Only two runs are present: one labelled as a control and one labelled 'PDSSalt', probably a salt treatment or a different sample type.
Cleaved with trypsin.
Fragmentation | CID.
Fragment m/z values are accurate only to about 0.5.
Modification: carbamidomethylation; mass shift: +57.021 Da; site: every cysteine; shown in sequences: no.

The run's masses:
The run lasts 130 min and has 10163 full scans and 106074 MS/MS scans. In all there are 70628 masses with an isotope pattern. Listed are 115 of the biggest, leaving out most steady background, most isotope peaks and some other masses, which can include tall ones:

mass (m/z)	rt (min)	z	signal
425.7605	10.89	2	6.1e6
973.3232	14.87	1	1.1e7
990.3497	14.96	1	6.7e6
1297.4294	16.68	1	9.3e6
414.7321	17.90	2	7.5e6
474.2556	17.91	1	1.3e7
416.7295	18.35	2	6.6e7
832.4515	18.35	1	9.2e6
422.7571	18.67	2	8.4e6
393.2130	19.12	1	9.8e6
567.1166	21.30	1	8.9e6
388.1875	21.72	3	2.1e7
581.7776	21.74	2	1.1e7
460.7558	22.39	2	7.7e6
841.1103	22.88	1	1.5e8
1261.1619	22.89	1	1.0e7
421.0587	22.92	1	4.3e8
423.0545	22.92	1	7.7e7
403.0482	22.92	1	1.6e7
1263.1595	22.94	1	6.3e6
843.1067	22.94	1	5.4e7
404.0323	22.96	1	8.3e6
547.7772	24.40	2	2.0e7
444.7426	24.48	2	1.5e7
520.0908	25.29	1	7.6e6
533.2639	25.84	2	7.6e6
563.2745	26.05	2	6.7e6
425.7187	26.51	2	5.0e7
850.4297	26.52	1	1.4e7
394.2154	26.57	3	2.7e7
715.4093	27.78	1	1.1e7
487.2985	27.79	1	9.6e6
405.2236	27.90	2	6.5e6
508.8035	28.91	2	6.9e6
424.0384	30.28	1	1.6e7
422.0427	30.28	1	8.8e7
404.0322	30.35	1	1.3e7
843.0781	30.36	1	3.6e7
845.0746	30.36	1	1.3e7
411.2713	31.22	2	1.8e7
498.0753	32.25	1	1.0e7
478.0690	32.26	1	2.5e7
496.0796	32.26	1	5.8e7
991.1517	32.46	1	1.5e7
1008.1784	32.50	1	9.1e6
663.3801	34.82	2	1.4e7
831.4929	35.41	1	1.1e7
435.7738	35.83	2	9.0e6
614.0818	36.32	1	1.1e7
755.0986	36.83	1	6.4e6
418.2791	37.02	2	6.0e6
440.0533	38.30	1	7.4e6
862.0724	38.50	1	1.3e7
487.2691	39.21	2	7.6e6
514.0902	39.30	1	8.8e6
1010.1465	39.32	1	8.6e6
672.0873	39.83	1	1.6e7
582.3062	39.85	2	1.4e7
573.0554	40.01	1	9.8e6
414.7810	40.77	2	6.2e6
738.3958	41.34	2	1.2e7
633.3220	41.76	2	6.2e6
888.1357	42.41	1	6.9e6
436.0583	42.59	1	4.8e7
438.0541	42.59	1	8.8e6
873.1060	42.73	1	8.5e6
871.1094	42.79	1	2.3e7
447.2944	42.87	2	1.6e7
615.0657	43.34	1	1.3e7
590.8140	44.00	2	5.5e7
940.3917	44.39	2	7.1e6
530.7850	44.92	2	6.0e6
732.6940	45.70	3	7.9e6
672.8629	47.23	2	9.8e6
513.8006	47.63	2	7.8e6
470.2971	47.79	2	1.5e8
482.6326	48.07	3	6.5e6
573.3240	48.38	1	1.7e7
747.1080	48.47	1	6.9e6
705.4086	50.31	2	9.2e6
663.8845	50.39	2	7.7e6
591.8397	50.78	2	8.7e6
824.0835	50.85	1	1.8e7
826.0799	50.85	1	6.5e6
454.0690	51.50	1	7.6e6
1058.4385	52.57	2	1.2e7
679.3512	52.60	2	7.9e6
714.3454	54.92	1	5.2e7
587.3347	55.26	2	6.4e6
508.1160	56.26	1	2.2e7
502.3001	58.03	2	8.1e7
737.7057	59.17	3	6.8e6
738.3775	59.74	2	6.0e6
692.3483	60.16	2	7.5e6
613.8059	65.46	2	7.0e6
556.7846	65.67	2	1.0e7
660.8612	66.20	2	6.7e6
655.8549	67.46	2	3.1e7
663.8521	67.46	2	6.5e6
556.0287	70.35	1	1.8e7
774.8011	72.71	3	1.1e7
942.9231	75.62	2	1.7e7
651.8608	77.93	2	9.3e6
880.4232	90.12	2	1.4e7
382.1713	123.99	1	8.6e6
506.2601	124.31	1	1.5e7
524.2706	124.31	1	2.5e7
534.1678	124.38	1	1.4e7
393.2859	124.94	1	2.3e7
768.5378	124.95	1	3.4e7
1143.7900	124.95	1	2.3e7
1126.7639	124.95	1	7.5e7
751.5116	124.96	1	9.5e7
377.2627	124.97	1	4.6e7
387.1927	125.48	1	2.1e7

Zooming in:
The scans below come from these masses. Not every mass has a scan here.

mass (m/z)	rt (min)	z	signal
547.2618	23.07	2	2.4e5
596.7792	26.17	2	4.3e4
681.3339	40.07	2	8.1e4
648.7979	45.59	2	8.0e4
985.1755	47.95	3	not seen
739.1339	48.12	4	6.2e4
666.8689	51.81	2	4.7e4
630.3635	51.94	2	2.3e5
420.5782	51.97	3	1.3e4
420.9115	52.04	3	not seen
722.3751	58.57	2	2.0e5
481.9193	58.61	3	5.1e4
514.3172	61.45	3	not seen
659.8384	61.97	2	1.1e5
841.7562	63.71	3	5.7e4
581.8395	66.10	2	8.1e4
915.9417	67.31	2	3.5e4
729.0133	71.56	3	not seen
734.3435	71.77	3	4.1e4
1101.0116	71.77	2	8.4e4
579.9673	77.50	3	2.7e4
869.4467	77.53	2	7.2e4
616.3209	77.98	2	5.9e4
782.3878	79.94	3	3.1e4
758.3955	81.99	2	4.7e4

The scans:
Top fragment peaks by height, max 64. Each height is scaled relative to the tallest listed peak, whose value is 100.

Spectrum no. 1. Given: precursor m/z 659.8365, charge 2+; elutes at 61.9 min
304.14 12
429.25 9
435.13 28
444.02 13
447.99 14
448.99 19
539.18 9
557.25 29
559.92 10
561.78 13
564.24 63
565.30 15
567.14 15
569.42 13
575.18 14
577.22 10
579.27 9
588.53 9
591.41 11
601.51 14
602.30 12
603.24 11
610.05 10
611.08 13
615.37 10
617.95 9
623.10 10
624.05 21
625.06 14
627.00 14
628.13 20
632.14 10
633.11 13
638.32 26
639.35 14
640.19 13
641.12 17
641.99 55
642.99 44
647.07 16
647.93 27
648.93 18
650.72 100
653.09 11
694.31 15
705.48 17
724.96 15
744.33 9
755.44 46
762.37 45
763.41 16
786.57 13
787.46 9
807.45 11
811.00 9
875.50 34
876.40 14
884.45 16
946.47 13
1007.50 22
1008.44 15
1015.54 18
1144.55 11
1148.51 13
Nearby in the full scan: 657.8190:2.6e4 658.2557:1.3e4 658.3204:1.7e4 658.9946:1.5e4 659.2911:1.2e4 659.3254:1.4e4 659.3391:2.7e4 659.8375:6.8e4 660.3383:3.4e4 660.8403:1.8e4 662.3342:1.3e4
Interpreted peaks: 304.14 (y(2)+), 435.13 (y(3)+), 564.24 (y(4)+), 762.37 (y(6)+), 875.50 (y(7)+), 946.47 (y(8)+), 1148.51 (y(10)+), 557.25 (b(6)+), 755.44 (b(8)+), 884.45 (b(9)+), 1015.54 (b(10)+), 1144.55 (b(11)+), 744.33 (y(6)-H2O+), 539.18 (b(6)-H2O+), 638.32 (b(7)-H2O+), 650.72 (parent-H2O++), 565.30 (y(4)+ iso1), 639.35 (b(7)-H2O+ iso1), 763.41 (y(6)+ iso1), 876.40 (y(7)+ iso1)
Best candidate: GISDALVVEMER [almost certain]

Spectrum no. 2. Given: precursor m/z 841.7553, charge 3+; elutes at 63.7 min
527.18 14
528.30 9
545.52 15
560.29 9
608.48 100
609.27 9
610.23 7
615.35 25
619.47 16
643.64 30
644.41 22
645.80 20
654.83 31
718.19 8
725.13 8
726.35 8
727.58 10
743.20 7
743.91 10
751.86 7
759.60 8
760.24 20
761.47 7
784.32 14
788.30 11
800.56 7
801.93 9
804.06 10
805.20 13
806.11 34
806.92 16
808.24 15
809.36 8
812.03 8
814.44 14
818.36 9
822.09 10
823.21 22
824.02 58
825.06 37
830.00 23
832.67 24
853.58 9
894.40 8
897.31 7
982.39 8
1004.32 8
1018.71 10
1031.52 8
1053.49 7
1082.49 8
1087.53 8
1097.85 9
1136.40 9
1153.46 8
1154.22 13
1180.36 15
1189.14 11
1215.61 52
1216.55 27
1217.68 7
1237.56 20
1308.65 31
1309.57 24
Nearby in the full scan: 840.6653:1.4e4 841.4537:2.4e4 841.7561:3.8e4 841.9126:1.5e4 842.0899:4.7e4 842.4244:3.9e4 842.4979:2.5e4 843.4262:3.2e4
Interpreted peaks: 560.29 (y(6)+), 1004.32 (y(10)+), 1215.61 (y(12)+), 608.48 (y(12)++), 643.64 (y(13)++), 527.18 (b(5)+), 1237.56 (b(11)+), 619.47 (b(11)++), 1308.65 (b(12)+), 654.83 (b(12)++), 760.24 (b(14)++), 982.39 (b(18)++), 1053.49 (b(20)++), 1153.46 (b(22)++), 743.20 (b(7)-H2O+), 1189.14 (b(23)++ or y(23)-H2O++), 1216.55 (y(12)+ iso1), 1309.57 (b(12)+ iso1)
Best candidate: KPVDSSFIDTFAPNCGVQAASLAK [highly likely]

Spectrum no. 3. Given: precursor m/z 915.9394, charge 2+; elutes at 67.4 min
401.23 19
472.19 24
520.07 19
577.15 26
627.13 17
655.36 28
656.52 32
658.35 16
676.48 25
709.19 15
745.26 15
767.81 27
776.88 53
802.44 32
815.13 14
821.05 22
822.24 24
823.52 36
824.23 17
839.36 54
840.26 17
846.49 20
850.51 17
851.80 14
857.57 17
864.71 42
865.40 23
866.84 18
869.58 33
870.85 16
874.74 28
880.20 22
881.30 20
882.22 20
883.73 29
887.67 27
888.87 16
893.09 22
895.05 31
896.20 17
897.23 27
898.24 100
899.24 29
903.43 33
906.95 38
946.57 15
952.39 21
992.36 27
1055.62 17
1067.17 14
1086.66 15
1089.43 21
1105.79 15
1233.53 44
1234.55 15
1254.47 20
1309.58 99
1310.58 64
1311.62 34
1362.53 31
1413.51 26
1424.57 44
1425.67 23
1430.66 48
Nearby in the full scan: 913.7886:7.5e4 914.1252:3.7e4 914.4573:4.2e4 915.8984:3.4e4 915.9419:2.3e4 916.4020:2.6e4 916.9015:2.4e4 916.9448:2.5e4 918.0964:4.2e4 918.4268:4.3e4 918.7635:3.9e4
Interpreted peaks: 401.23 (y(3)+), 472.19 (y(4)+), 658.35 (y(5)+), 745.26 (y(6)+), 802.44 (y(7)+), 903.43 (y(8)+), 1089.43 (y(9)+), 1233.53 (y(11)+), 1362.53 (y(12)+), 655.36 (b(7)+), 1086.66 (b(11)+), 1430.66 (b(14)+), 906.95 (parent-H2O++), 1234.55 (y(11)+ iso1)
Best candidate: NLGAIEGSWTGSWAPER [almost certain]

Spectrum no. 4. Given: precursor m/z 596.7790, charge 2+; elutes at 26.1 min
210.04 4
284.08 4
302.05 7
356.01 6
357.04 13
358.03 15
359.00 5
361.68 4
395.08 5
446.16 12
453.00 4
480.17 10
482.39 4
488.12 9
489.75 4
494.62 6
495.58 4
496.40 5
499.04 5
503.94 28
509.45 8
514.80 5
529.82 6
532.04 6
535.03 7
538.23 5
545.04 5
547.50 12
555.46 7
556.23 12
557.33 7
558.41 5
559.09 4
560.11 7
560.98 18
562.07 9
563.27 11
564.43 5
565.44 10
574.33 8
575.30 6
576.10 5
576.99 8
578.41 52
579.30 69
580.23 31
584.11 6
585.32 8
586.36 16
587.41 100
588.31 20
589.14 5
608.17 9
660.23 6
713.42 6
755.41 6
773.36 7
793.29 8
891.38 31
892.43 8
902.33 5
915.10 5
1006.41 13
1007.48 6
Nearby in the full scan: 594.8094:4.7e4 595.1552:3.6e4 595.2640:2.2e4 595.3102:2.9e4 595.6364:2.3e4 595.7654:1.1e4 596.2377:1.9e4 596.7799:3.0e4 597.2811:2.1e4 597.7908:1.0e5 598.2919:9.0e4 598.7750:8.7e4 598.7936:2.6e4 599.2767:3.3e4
Interpreted peaks: 480.17 (y(4)+), 608.17 (y(5)+), 891.38 (y(8)+), 446.16 (y(8)++), 1006.41 (y(9)+), 503.94 (y(9)++), 547.50 (y(10)++), 302.05 (b(3)+), 585.32 (b(6)+), 713.42 (b(7)+), 284.08 (b(3)-H2O+), 587.41 (parent-H2O++), 892.43 (y(8)+ iso1), 1007.48 (y(9)+ iso1)
Best candidate: VSDPSVQSDMK [almost certain]

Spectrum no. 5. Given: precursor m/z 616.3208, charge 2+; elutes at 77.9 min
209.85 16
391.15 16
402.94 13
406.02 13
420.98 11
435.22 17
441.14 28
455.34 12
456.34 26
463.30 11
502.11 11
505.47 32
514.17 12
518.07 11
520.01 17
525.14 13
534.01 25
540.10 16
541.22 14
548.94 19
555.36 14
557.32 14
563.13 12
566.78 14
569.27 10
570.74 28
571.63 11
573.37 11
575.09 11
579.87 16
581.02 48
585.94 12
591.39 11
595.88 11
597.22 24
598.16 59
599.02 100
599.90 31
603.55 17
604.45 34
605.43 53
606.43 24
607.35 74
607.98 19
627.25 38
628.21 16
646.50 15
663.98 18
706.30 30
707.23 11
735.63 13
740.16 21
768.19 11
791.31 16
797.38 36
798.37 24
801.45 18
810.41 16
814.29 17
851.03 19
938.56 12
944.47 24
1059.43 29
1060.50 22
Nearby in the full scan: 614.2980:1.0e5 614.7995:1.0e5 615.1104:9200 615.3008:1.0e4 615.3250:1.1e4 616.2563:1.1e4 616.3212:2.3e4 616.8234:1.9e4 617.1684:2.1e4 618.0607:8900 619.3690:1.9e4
Interpreted peaks: 441.14 (y(3)+), 540.10 (y(4)+), 627.25 (y(5)+), 797.38 (y(7)+), 944.47 (y(8)+), 1059.43 (y(9)+), 581.02 (y(10)++), 435.22 (b(4)+), 791.31 (b(8)+), 607.35 (parent-H2O++), 628.21 (y(5)+ iso1), 1060.50 (y(9)+ iso1)
Best candidate: ATDFGLSVFFK [almost certain]

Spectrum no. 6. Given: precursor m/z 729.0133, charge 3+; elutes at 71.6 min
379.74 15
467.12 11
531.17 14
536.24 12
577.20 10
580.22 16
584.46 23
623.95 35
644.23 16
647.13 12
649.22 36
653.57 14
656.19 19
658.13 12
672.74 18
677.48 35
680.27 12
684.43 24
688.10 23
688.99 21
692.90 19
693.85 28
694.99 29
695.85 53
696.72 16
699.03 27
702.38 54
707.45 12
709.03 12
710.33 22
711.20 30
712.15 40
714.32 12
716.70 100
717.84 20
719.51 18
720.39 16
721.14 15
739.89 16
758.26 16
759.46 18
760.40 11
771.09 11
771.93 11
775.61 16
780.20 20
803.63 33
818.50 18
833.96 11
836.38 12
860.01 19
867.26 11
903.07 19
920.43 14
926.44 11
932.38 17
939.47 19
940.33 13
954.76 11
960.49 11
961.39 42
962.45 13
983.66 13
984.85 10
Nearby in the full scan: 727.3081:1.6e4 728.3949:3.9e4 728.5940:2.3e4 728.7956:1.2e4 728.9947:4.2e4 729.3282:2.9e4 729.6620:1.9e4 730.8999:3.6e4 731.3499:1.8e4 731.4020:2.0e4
Interpreted peaks: 531.17 (y(5)+), 644.23 (y(6)+), 623.95 (y(11)++), 688.10 (y(12)++), 716.70 (y(13)++), 803.63 (y(15)++), 860.01 (y(16)++), 467.12 (b(4)+), 580.22 (b(5)+), 939.47 (b(9)+), 649.22 (b(6)-H2O+), 940.33 (b(9)+ iso1)
Best candidate: DGYMISSGQPVNEYIDAAVR [highly likely]

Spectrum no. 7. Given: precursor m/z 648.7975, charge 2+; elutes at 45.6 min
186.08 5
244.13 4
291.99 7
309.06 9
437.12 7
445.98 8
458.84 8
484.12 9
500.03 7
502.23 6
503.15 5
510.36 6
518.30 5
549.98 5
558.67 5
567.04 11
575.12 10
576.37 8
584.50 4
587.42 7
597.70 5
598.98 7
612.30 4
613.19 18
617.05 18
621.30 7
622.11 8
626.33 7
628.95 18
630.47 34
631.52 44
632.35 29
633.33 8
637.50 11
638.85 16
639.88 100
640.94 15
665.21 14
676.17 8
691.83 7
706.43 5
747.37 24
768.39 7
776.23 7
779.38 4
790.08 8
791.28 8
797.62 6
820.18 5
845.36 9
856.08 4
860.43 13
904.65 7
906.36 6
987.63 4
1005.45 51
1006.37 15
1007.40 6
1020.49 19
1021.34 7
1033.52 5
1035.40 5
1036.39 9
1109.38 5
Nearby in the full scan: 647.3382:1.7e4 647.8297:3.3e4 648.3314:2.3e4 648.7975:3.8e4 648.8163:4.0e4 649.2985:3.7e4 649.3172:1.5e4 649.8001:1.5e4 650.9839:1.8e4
Interpreted peaks: 632.35 (y(6)+), 747.37 (y(7)+), 860.43 (y(8)+), 1020.49 (y(9)+), 437.12 (b(3)+), 665.21 (b(5)+), 1033.52 (b(9)-H2O+), 575.12 (y(10)++ or y(5)+), 639.88 (parent-H2O++), 633.33 (y(6)+ iso1), 1021.34 (y(9)+ iso1)
Best candidate: FECLDGESLAR [almost certain]

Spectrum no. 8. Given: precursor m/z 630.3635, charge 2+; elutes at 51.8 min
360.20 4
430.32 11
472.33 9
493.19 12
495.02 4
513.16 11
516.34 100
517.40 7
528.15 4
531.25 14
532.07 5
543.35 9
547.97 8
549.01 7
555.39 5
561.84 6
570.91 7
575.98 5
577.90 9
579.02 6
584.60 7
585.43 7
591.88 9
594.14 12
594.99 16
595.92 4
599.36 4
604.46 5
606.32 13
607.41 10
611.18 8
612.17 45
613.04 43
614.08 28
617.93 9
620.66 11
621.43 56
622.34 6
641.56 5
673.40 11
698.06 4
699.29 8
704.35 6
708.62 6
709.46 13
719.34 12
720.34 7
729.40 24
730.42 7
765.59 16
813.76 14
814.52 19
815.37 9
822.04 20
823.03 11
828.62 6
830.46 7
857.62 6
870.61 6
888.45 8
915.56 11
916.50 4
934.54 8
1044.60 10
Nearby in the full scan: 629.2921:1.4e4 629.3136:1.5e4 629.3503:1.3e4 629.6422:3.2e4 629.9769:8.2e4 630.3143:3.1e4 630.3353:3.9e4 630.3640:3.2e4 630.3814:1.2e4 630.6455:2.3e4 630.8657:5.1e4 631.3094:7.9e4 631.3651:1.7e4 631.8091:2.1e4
Interpreted peaks: 430.32 (y(4)+), 828.62 (y(8)+), 915.56 (y(9)+), 1044.60 (y(10)+), 830.46 (b(8)+), 513.16 (b(5)-H2O+), 531.25 (b(5)+ or y(5)+), 729.40 (y(7)+ or b(7)+), 621.43 (parent-H2O++), 916.50 (y(9)+ iso1)
Best candidate: NTESVVVTGLIK [almost certain]

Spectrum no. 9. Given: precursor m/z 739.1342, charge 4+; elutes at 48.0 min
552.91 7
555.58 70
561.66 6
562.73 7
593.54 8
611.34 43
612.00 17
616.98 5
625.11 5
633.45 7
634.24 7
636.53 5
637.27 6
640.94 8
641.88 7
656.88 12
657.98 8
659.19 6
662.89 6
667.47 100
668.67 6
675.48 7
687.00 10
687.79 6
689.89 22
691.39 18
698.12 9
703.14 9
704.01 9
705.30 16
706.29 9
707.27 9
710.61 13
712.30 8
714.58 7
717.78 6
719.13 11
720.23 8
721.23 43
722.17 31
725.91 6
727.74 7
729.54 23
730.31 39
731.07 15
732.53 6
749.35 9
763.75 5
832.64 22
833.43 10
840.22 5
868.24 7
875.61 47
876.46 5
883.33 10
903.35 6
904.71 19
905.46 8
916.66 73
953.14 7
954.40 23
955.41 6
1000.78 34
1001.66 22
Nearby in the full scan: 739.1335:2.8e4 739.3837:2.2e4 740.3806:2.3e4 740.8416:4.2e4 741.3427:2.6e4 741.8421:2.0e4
Interpreted peaks: 832.64 (y(18)++), 555.58 (y(18)+++), 916.66 (y(20)++), 611.34 (y(20)+++), 1000.78 (y(22)++), 667.47 (y(22)+++), 875.61 (y(29)+++), 904.71 (y(30)+++), 883.33 (b(9)+), 954.40 (b(10)+), 955.41 (b(10)+ iso1)
Best candidate: (ac)-AESPENAAAAPAPAPPAAAAPAPAPKPSPPAR [about even]

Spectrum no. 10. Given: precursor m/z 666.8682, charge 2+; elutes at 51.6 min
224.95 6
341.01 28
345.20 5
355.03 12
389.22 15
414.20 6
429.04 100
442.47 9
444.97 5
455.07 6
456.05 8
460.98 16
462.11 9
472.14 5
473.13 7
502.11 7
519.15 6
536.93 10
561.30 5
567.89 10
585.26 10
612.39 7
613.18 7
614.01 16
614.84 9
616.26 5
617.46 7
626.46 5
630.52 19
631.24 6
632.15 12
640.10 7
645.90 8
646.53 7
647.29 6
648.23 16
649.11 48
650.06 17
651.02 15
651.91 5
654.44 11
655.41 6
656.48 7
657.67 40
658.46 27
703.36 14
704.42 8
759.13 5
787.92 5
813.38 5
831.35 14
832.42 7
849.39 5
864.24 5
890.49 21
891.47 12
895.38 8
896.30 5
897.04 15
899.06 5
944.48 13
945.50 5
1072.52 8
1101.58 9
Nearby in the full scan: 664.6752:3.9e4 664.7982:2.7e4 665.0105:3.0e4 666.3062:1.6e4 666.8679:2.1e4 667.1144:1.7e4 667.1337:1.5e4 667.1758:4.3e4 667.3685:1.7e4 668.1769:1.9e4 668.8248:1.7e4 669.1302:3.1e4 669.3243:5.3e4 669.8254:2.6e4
Interpreted peaks: 345.20 (y(3)+), 703.36 (y(6)+), 831.35 (y(7)+), 944.48 (y(8)+), 1072.52 (y(9)+), 536.93 (y(9)++), 389.22 (b(3)+), 1101.58 (b(9)+), 585.26 (y(5)-NH3+), 813.38 (y(7)-H2O+), 612.39 (b(5)-H2O+), 657.67 (parent-H2O++), 704.42 (y(6)+ iso1), 945.50 (y(8)+ iso1)
Best candidate: IFQLQTEQIGR [almost certain]

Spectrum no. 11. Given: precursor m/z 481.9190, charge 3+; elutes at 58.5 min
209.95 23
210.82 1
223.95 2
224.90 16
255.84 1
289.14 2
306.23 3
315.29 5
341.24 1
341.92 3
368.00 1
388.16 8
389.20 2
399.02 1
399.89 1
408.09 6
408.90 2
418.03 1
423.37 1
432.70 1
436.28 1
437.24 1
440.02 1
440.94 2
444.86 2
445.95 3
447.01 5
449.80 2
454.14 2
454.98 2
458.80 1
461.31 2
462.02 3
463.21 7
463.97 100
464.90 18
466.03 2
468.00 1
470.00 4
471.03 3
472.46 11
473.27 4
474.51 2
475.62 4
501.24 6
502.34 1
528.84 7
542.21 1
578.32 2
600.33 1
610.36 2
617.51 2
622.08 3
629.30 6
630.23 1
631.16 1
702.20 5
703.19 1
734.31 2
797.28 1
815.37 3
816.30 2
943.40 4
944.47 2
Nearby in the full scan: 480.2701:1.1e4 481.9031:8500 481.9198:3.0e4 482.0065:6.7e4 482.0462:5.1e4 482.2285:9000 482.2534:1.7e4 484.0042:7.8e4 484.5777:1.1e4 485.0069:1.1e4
Interpreted peaks: 289.14 (y(2)+), 388.16 (y(3)+), 501.24 (y(4)+), 629.30 (y(5)+), 315.29 (y(5)++), 702.20 (b(7)+), 815.37 (b(8)+), 408.09 (b(8)++), 943.40 (b(9)+), 472.46 (b(9)++), 528.84 (b(10)++), 463.21 (b(9)-H2O++), 389.20 (y(3)+ iso1), 502.34 (y(4)+ iso1), 630.23 (y(5)+ iso1), 703.19 (b(7)+ iso1), 816.30 (b(8)+ iso1), 944.47 (b(9)+ iso1)
Best candidate: AESLDDAIQIVNR [almost certain]

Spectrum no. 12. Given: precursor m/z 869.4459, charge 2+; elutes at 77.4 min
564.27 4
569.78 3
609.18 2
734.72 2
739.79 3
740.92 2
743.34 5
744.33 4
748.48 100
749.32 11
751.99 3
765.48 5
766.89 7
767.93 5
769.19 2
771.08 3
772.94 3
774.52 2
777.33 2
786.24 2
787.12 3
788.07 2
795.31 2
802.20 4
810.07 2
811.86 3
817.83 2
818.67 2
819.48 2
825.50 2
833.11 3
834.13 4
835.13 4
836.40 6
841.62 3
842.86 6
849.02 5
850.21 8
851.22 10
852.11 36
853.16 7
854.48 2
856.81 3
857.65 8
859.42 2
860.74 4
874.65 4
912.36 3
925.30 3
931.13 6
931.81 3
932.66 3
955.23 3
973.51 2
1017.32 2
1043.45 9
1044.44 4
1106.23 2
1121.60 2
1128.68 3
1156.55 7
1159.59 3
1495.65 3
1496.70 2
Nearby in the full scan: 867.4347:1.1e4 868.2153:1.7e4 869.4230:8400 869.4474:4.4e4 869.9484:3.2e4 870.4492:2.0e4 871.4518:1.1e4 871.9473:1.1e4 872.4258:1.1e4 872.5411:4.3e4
Interpreted peaks: 609.18 (y(5)+), 765.48 (y(7)+), 912.36 (y(8)+), 1043.45 (y(9)+), 1156.55 (y(10)+), 1495.65 (y(14)+), 748.48 (y(14)++), 973.51 (b(9)+), 564.27 (b(6)-H2O+), 1044.44 (y(9)+ iso1), 1496.70 (y(14)+ iso1)
Best candidate: EIPGNAIMFGVYEAVK [highly likely]

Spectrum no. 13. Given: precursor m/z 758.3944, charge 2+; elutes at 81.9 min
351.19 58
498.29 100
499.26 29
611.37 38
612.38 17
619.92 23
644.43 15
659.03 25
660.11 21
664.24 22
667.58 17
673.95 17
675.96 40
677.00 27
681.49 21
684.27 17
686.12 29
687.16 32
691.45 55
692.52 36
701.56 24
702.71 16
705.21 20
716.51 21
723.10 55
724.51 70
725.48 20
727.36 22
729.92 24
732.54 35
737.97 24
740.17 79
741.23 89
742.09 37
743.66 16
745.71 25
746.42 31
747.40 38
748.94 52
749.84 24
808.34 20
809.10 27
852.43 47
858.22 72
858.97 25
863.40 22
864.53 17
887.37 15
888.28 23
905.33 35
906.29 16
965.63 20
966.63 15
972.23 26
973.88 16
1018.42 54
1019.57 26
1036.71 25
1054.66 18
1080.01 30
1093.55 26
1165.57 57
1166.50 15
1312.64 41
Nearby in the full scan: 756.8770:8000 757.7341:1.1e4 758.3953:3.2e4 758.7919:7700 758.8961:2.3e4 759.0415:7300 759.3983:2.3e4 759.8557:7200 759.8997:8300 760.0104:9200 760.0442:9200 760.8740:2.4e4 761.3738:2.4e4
Interpreted peaks: 351.19 (y(3)+), 498.29 (y(4)+), 611.37 (y(5)+), 724.51 (y(6)+), 852.43 (y(7)+), 965.63 (y(8)+), 1093.55 (y(9)+), 664.24 (b(6)+), 905.33 (b(8)+), 1018.42 (b(9)+), 1165.57 (b(10)+), 1312.64 (b(11)+), 887.37 (b(8)-H2O+), 499.26 (y(4)+ iso1), 612.38 (y(5)+ iso1), 725.48 (y(6)+ iso1), 906.29 (b(8)+ iso1), 966.63 (y(8)+ iso1), 1019.57 (b(9)+ iso1), 1166.50 (b(10)+ iso1)
Best candidate: SGYDQLQILFFGK [almost certain]

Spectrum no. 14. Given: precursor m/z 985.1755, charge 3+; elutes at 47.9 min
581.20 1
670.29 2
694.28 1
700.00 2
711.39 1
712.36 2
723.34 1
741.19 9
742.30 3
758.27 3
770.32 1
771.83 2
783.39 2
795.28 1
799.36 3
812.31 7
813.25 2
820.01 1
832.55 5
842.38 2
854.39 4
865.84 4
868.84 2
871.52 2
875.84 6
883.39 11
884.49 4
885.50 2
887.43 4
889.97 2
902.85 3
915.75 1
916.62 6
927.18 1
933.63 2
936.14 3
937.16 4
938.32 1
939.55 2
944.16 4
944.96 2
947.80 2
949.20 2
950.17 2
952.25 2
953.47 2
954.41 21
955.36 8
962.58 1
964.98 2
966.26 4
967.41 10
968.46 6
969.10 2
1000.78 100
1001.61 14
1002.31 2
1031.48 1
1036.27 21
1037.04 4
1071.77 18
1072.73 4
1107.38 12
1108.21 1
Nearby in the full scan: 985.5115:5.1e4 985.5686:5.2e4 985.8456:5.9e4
Interpreted peaks: 916.62 (y(20)++), 952.25 (y(21)++), 1000.78 (y(22)++), 1036.27 (y(23)++), 1071.77 (y(24)++), 1107.38 (y(25)++), 741.19 (b(7)+), 812.31 (b(8)+), 883.39 (b(9)+), 954.41 (b(10)+), 742.30 (b(7)+ iso1), 813.25 (b(8)+ iso1), 884.49 (b(9)+ iso1), 955.36 (b(10)+ iso1)
Best candidate: (ac)-AESPENAAAAPAPAPPAAAAPAPAPKPSPPAR [highly likely]

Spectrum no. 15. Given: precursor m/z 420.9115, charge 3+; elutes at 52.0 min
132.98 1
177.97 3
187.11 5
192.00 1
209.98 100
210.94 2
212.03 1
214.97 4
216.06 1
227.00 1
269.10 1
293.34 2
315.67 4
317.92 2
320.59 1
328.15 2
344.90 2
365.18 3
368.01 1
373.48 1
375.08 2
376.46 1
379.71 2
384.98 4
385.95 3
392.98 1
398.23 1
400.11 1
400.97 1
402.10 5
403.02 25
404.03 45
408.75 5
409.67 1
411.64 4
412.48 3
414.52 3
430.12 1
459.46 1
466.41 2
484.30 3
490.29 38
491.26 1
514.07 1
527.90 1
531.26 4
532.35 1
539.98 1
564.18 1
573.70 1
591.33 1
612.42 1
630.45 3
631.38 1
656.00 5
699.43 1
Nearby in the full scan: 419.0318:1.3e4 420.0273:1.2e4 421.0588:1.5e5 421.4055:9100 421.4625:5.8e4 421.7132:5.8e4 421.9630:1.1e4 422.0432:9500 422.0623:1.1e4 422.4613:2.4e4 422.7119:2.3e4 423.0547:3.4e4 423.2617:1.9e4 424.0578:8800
Interpreted peaks: 187.11 (y(3)++)
Best candidate: NTESVVVTGLIK via the M+1 peak [about even]

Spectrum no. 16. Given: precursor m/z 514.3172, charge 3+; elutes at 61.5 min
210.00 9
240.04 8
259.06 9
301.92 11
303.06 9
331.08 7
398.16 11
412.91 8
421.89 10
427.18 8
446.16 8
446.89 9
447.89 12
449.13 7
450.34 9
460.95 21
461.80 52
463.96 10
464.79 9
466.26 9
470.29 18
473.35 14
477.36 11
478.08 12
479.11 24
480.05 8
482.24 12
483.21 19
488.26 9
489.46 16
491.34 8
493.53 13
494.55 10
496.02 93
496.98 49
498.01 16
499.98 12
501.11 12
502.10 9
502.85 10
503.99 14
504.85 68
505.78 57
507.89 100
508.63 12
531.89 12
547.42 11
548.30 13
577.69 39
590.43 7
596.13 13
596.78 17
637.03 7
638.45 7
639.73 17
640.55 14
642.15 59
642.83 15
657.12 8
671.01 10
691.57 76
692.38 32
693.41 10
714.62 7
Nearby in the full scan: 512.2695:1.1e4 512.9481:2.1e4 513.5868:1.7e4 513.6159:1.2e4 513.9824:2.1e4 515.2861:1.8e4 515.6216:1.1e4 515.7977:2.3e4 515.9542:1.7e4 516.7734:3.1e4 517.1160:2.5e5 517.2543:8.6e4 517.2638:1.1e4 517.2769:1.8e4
Interpreted peaks: 470.29 (y(8)++), 577.69 (y(10)++), 642.15 (y(11)++), 691.57 (y(12)++), 714.62 (b(7)+), 482.24 (b(5)-H2O+), 507.89 (parent-H2O+++)
Best candidate: GTVEITIPVELIKK via the M+1 peak [almost certain]

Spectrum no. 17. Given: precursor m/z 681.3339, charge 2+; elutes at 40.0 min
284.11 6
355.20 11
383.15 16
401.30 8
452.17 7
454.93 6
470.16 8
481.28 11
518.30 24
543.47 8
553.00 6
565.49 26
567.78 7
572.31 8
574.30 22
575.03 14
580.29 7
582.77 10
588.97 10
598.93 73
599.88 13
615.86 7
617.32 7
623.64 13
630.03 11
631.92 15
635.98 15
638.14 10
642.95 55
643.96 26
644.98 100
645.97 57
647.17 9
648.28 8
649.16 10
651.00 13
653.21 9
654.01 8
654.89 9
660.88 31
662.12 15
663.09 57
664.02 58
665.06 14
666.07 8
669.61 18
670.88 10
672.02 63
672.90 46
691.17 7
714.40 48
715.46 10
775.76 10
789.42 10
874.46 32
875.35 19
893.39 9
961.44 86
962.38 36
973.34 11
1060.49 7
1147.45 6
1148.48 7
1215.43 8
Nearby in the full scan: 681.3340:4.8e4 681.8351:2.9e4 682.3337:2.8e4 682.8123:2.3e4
Interpreted peaks: 518.30 (y(4)+), 617.32 (y(5)+), 714.40 (y(6)+), 874.46 (y(7)+), 961.44 (y(8)+), 481.28 (y(8)++), 1060.49 (y(9)+), 1147.45 (y(10)+), 574.30 (y(10)++), 631.92 (y(11)++), 401.30 (b(4)+), 973.34 (b(9)+), 1215.43 (b(11)+), 284.11 (b(3)-H2O+), 383.15 (b(4)-H2O+), 470.16 (b(5)-H2O+), 672.02 (parent-H2O++), 715.46 (y(6)+ iso1), 875.35 (y(7)+ iso1), 962.38 (y(8)+ iso1)
Best candidate: VDSVSCPVELEK [almost certain]

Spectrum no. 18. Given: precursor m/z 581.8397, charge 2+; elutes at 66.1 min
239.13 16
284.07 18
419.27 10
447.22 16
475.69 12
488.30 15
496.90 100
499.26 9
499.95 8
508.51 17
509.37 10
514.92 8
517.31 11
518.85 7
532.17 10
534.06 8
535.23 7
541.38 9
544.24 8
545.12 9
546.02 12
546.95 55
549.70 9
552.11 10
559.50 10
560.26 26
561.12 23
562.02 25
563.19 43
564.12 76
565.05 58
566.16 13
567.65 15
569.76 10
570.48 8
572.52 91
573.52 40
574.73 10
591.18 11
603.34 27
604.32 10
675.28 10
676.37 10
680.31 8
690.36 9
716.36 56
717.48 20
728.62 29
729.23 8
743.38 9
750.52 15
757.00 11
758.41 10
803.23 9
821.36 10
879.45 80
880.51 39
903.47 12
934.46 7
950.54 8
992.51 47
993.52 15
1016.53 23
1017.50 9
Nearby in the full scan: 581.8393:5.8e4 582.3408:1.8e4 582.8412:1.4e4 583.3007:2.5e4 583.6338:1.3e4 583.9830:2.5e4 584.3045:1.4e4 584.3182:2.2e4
Interpreted peaks: 488.30 (y(4)+), 603.34 (y(5)+), 716.36 (y(6)+), 879.45 (y(7)+), 992.51 (y(8)+), 496.90 (y(8)++), 284.07 (b(3)+), 447.22 (b(4)+), 560.26 (b(5)+), 675.28 (b(6)+), 903.47 (b(8)+), 1016.53 (b(9)+), 419.27 (a(4)+), 572.52 (parent-H2O++), 604.32 (y(5)+ iso1), 717.48 (y(6)+ iso1), 880.51 (y(7)+ iso1), 993.52 (y(8)+ iso1), 1017.50 (b(9)+ iso1)
Best candidate: GILYIDEVIK [almost certain]

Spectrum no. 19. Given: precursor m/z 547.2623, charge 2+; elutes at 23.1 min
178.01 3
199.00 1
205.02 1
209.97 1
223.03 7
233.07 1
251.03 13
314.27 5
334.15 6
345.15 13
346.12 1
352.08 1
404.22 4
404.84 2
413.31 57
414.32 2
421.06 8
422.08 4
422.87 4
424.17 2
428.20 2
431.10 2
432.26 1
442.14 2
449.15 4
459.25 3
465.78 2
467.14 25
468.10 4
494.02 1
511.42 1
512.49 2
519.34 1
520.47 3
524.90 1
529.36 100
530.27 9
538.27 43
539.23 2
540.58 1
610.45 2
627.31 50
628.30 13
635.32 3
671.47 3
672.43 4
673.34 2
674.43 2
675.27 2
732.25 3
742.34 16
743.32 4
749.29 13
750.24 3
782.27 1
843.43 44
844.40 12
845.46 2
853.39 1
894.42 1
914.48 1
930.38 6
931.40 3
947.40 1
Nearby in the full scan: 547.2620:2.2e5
Interpreted peaks: 345.15 (y(3)+), 459.25 (y(4)+), 530.27 (y(5)+), 627.31 (y(6)+), 314.27 (y(6)++), 742.34 (y(7)+), 843.43 (y(8)+), 465.78 (y(9)++), 251.03 (b(2)+), 467.14 (b(4)+), 635.32 (b(6)+), 749.29 (b(7)+), 413.31 (y(8)-H2O++), 334.15 (b(3)-H2O+), 449.15 (b(4)-H2O+), 732.25 (b(7)-NH3+), 223.03 (a(2)+), 538.27 (parent-H2O++), 468.10 (b(4)+ iso1), 628.30 (y(6)+ iso1), 743.32 (y(7)+ iso1), 750.24 (b(7)+ iso1), 844.40 (y(8)+ iso1)
Best candidate: YSTDPANPTK [almost certain]

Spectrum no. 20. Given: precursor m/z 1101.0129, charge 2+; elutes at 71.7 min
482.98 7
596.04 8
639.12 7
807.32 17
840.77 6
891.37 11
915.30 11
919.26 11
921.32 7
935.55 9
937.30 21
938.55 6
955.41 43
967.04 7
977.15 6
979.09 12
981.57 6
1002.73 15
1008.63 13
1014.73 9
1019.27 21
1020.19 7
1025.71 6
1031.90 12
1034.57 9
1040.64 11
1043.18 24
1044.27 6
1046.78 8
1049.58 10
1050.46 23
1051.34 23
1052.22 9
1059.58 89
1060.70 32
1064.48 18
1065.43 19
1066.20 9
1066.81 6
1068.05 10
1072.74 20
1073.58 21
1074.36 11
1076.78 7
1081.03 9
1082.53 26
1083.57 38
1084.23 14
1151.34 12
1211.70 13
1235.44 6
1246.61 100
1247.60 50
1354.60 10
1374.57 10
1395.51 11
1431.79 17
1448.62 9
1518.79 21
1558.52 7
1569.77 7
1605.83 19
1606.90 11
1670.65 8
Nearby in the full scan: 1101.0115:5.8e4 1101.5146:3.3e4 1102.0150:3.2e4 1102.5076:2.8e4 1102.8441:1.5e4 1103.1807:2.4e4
Interpreted peaks: 807.32 (y(7)+), 1050.46 (y(9)+), 1246.61 (y(11)+), 1431.79 (y(13)+), 1518.79 (y(14)+), 1605.83 (y(15)+), 955.41 (b(9)+), 1670.65 (b(15)+), 937.30 (b(9)-H2O+), 938.55 (b(9)-NH3+), 1034.57 (y(19)-H2O++ or b(10)-H2O+), 1247.60 (y(11)+ iso1), 1606.90 (y(15)+ iso1)
Best candidate: DGYM(ox)ISSGQPVNEYIDAAVR [almost certain]

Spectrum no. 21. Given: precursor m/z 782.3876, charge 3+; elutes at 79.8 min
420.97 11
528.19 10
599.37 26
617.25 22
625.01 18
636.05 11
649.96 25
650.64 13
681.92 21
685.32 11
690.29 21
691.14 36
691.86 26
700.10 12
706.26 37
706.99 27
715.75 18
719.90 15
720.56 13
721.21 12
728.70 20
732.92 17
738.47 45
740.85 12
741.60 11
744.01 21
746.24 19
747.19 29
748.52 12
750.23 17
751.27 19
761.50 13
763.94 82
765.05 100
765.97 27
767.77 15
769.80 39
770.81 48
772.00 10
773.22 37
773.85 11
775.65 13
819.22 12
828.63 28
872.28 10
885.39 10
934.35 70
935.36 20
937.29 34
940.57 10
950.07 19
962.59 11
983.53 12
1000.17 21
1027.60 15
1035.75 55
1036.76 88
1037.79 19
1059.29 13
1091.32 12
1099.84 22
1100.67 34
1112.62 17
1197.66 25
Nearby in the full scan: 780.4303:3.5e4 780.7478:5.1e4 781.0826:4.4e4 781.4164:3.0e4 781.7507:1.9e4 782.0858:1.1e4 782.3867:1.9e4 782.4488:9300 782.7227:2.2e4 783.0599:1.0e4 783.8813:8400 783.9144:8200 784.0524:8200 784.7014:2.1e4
Interpreted peaks: 690.29 (y(6)+), 934.35 (y(8)+), 617.25 (y(10)++), 681.92 (y(11)++), 738.47 (y(12)++), 773.85 (y(13)++), 1059.29 (y(18)++), 983.53 (b(9)+), 1112.62 (b(10)+), 649.96 (b(11)++), 706.26 (b(12)++), 763.94 (b(13)++), 828.63 (b(14)++), 885.39 (b(15)++), 1000.17 (b(17)++), 1035.75 (b(18)++), 935.36 (y(8)+ iso1)
Best candidate: VEEALKEALEWLDENQTAEK [almost certain]

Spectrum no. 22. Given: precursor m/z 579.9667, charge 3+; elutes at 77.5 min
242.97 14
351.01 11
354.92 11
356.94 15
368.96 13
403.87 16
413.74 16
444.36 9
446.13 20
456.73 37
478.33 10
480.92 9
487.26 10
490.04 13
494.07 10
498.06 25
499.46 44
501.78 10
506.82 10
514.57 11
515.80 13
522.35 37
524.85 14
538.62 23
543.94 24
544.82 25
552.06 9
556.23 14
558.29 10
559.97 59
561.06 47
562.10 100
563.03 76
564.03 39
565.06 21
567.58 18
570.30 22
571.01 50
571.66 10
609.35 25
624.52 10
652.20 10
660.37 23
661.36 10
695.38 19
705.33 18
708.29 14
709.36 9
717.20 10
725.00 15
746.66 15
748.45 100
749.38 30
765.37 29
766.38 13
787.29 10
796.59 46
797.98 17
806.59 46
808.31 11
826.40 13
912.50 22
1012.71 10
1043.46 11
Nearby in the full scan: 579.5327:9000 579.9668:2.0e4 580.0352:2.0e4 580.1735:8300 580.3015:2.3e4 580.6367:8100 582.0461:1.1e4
Same neutral mass as scan 12, in a different charge state and at about the same time. Shared peaks include scan 12's y(5)+, y(7)+, y(8)+, y(9)+ and y(14)++.
Interpreted peaks: 446.13 (y(4)+), 609.35 (y(5)+), 708.29 (y(6)+), 354.92 (y(6)++), 765.37 (y(7)+), 912.50 (y(8)+), 456.73 (y(8)++), 1043.46 (y(9)+), 522.35 (y(9)++), 748.45 (y(14)++), 695.38 (b(7)+), 826.40 (b(8)+), 413.74 (b(8)++), 487.26 (b(9)++), 515.80 (b(10)++), 796.59 (b(15)++), 766.38 (y(7)+ iso1)
Best candidate: EIPGNAIMFGVYEAVK [highly likely]

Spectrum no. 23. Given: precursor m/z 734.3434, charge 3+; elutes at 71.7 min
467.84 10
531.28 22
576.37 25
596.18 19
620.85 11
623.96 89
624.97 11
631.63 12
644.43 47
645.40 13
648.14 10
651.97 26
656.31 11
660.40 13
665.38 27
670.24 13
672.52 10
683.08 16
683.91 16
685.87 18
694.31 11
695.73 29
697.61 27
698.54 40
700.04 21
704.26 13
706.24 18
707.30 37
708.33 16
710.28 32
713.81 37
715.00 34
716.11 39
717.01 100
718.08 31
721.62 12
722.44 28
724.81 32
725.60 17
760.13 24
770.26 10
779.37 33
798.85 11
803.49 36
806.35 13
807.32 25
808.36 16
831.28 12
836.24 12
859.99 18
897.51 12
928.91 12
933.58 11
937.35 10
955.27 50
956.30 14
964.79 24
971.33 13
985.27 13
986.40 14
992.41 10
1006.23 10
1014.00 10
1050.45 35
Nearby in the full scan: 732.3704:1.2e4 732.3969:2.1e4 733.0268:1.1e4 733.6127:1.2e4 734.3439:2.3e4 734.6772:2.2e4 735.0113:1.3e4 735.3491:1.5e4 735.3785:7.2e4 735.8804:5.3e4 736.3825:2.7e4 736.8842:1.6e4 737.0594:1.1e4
The same neutral mass as scan 20, at another charge and at about the same time. The peaks in common include scan 20's b(9)+, y(7)+ and y(9)+.
Interpreted peaks: 531.28 (y(5)+), 644.43 (y(6)+), 807.32 (y(7)+), 1050.45 (y(9)+), 623.96 (y(11)++), 716.11 (y(13)++), 760.13 (y(14)++), 803.49 (y(15)++), 859.99 (y(16)++), 933.58 (y(17)++), 596.18 (b(5)+), 683.08 (b(6)+), 770.26 (b(7)+), 955.27 (b(9)+), 576.37 (b(11)++), 779.37 (b(14)++), 928.91 (b(17)++), 1014.00 (b(19)++), 937.35 (b(9)-H2O+), 645.40 (y(6)+ iso1), 808.36 (y(7)+ iso1), 956.30 (b(9)+ iso1)
Best candidate: DGYM(ox)ISSGQPVNEYIDAAVR [almost certain]

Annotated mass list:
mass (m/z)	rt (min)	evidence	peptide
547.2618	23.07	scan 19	YSTDPANPTK
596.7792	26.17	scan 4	VSDPSVQSDMK
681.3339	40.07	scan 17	VDSVSCPVELEK
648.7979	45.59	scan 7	FECLDGESLAR
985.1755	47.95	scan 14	(ac)-AESPENAAAAPAPAPPAAAAPAPAPKPSPPAR
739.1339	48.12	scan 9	(ac)-AESPENAAAAPAPAPPAAAAPAPAPKPSPPAR (uncertain)
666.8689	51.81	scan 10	IFQLQTEQIGR
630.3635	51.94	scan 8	NTESVVVTGLIK
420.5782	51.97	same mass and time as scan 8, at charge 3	NTESVVVTGLIK
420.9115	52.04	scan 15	NTESVVVTGLIK via the M+1 peak (uncertain)
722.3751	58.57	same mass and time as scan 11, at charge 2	AESLDDAIQIVNR
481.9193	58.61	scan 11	AESLDDAIQIVNR
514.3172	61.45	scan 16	GTVEITIPVELIKK via the M+1 peak
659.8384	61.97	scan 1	GISDALVVEMER
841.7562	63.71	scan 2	KPVDSSFIDTFAPNCGVQAASLAK
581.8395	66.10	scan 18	GILYIDEVIK
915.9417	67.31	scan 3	NLGAIEGSWTGSWAPER
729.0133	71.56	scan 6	DGYMISSGQPVNEYIDAAVR
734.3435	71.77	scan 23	DGYM(ox)ISSGQPVNEYIDAAVR
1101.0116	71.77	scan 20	DGYM(ox)ISSGQPVNEYIDAAVR
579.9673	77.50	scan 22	EIPGNAIMFGVYEAVK
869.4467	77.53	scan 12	EIPGNAIMFGVYEAVK
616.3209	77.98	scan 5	ATDFGLSVFFK
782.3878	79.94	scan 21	VEEALKEALEWLDENQTAEK
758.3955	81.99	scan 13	SGYDQLQILFFGK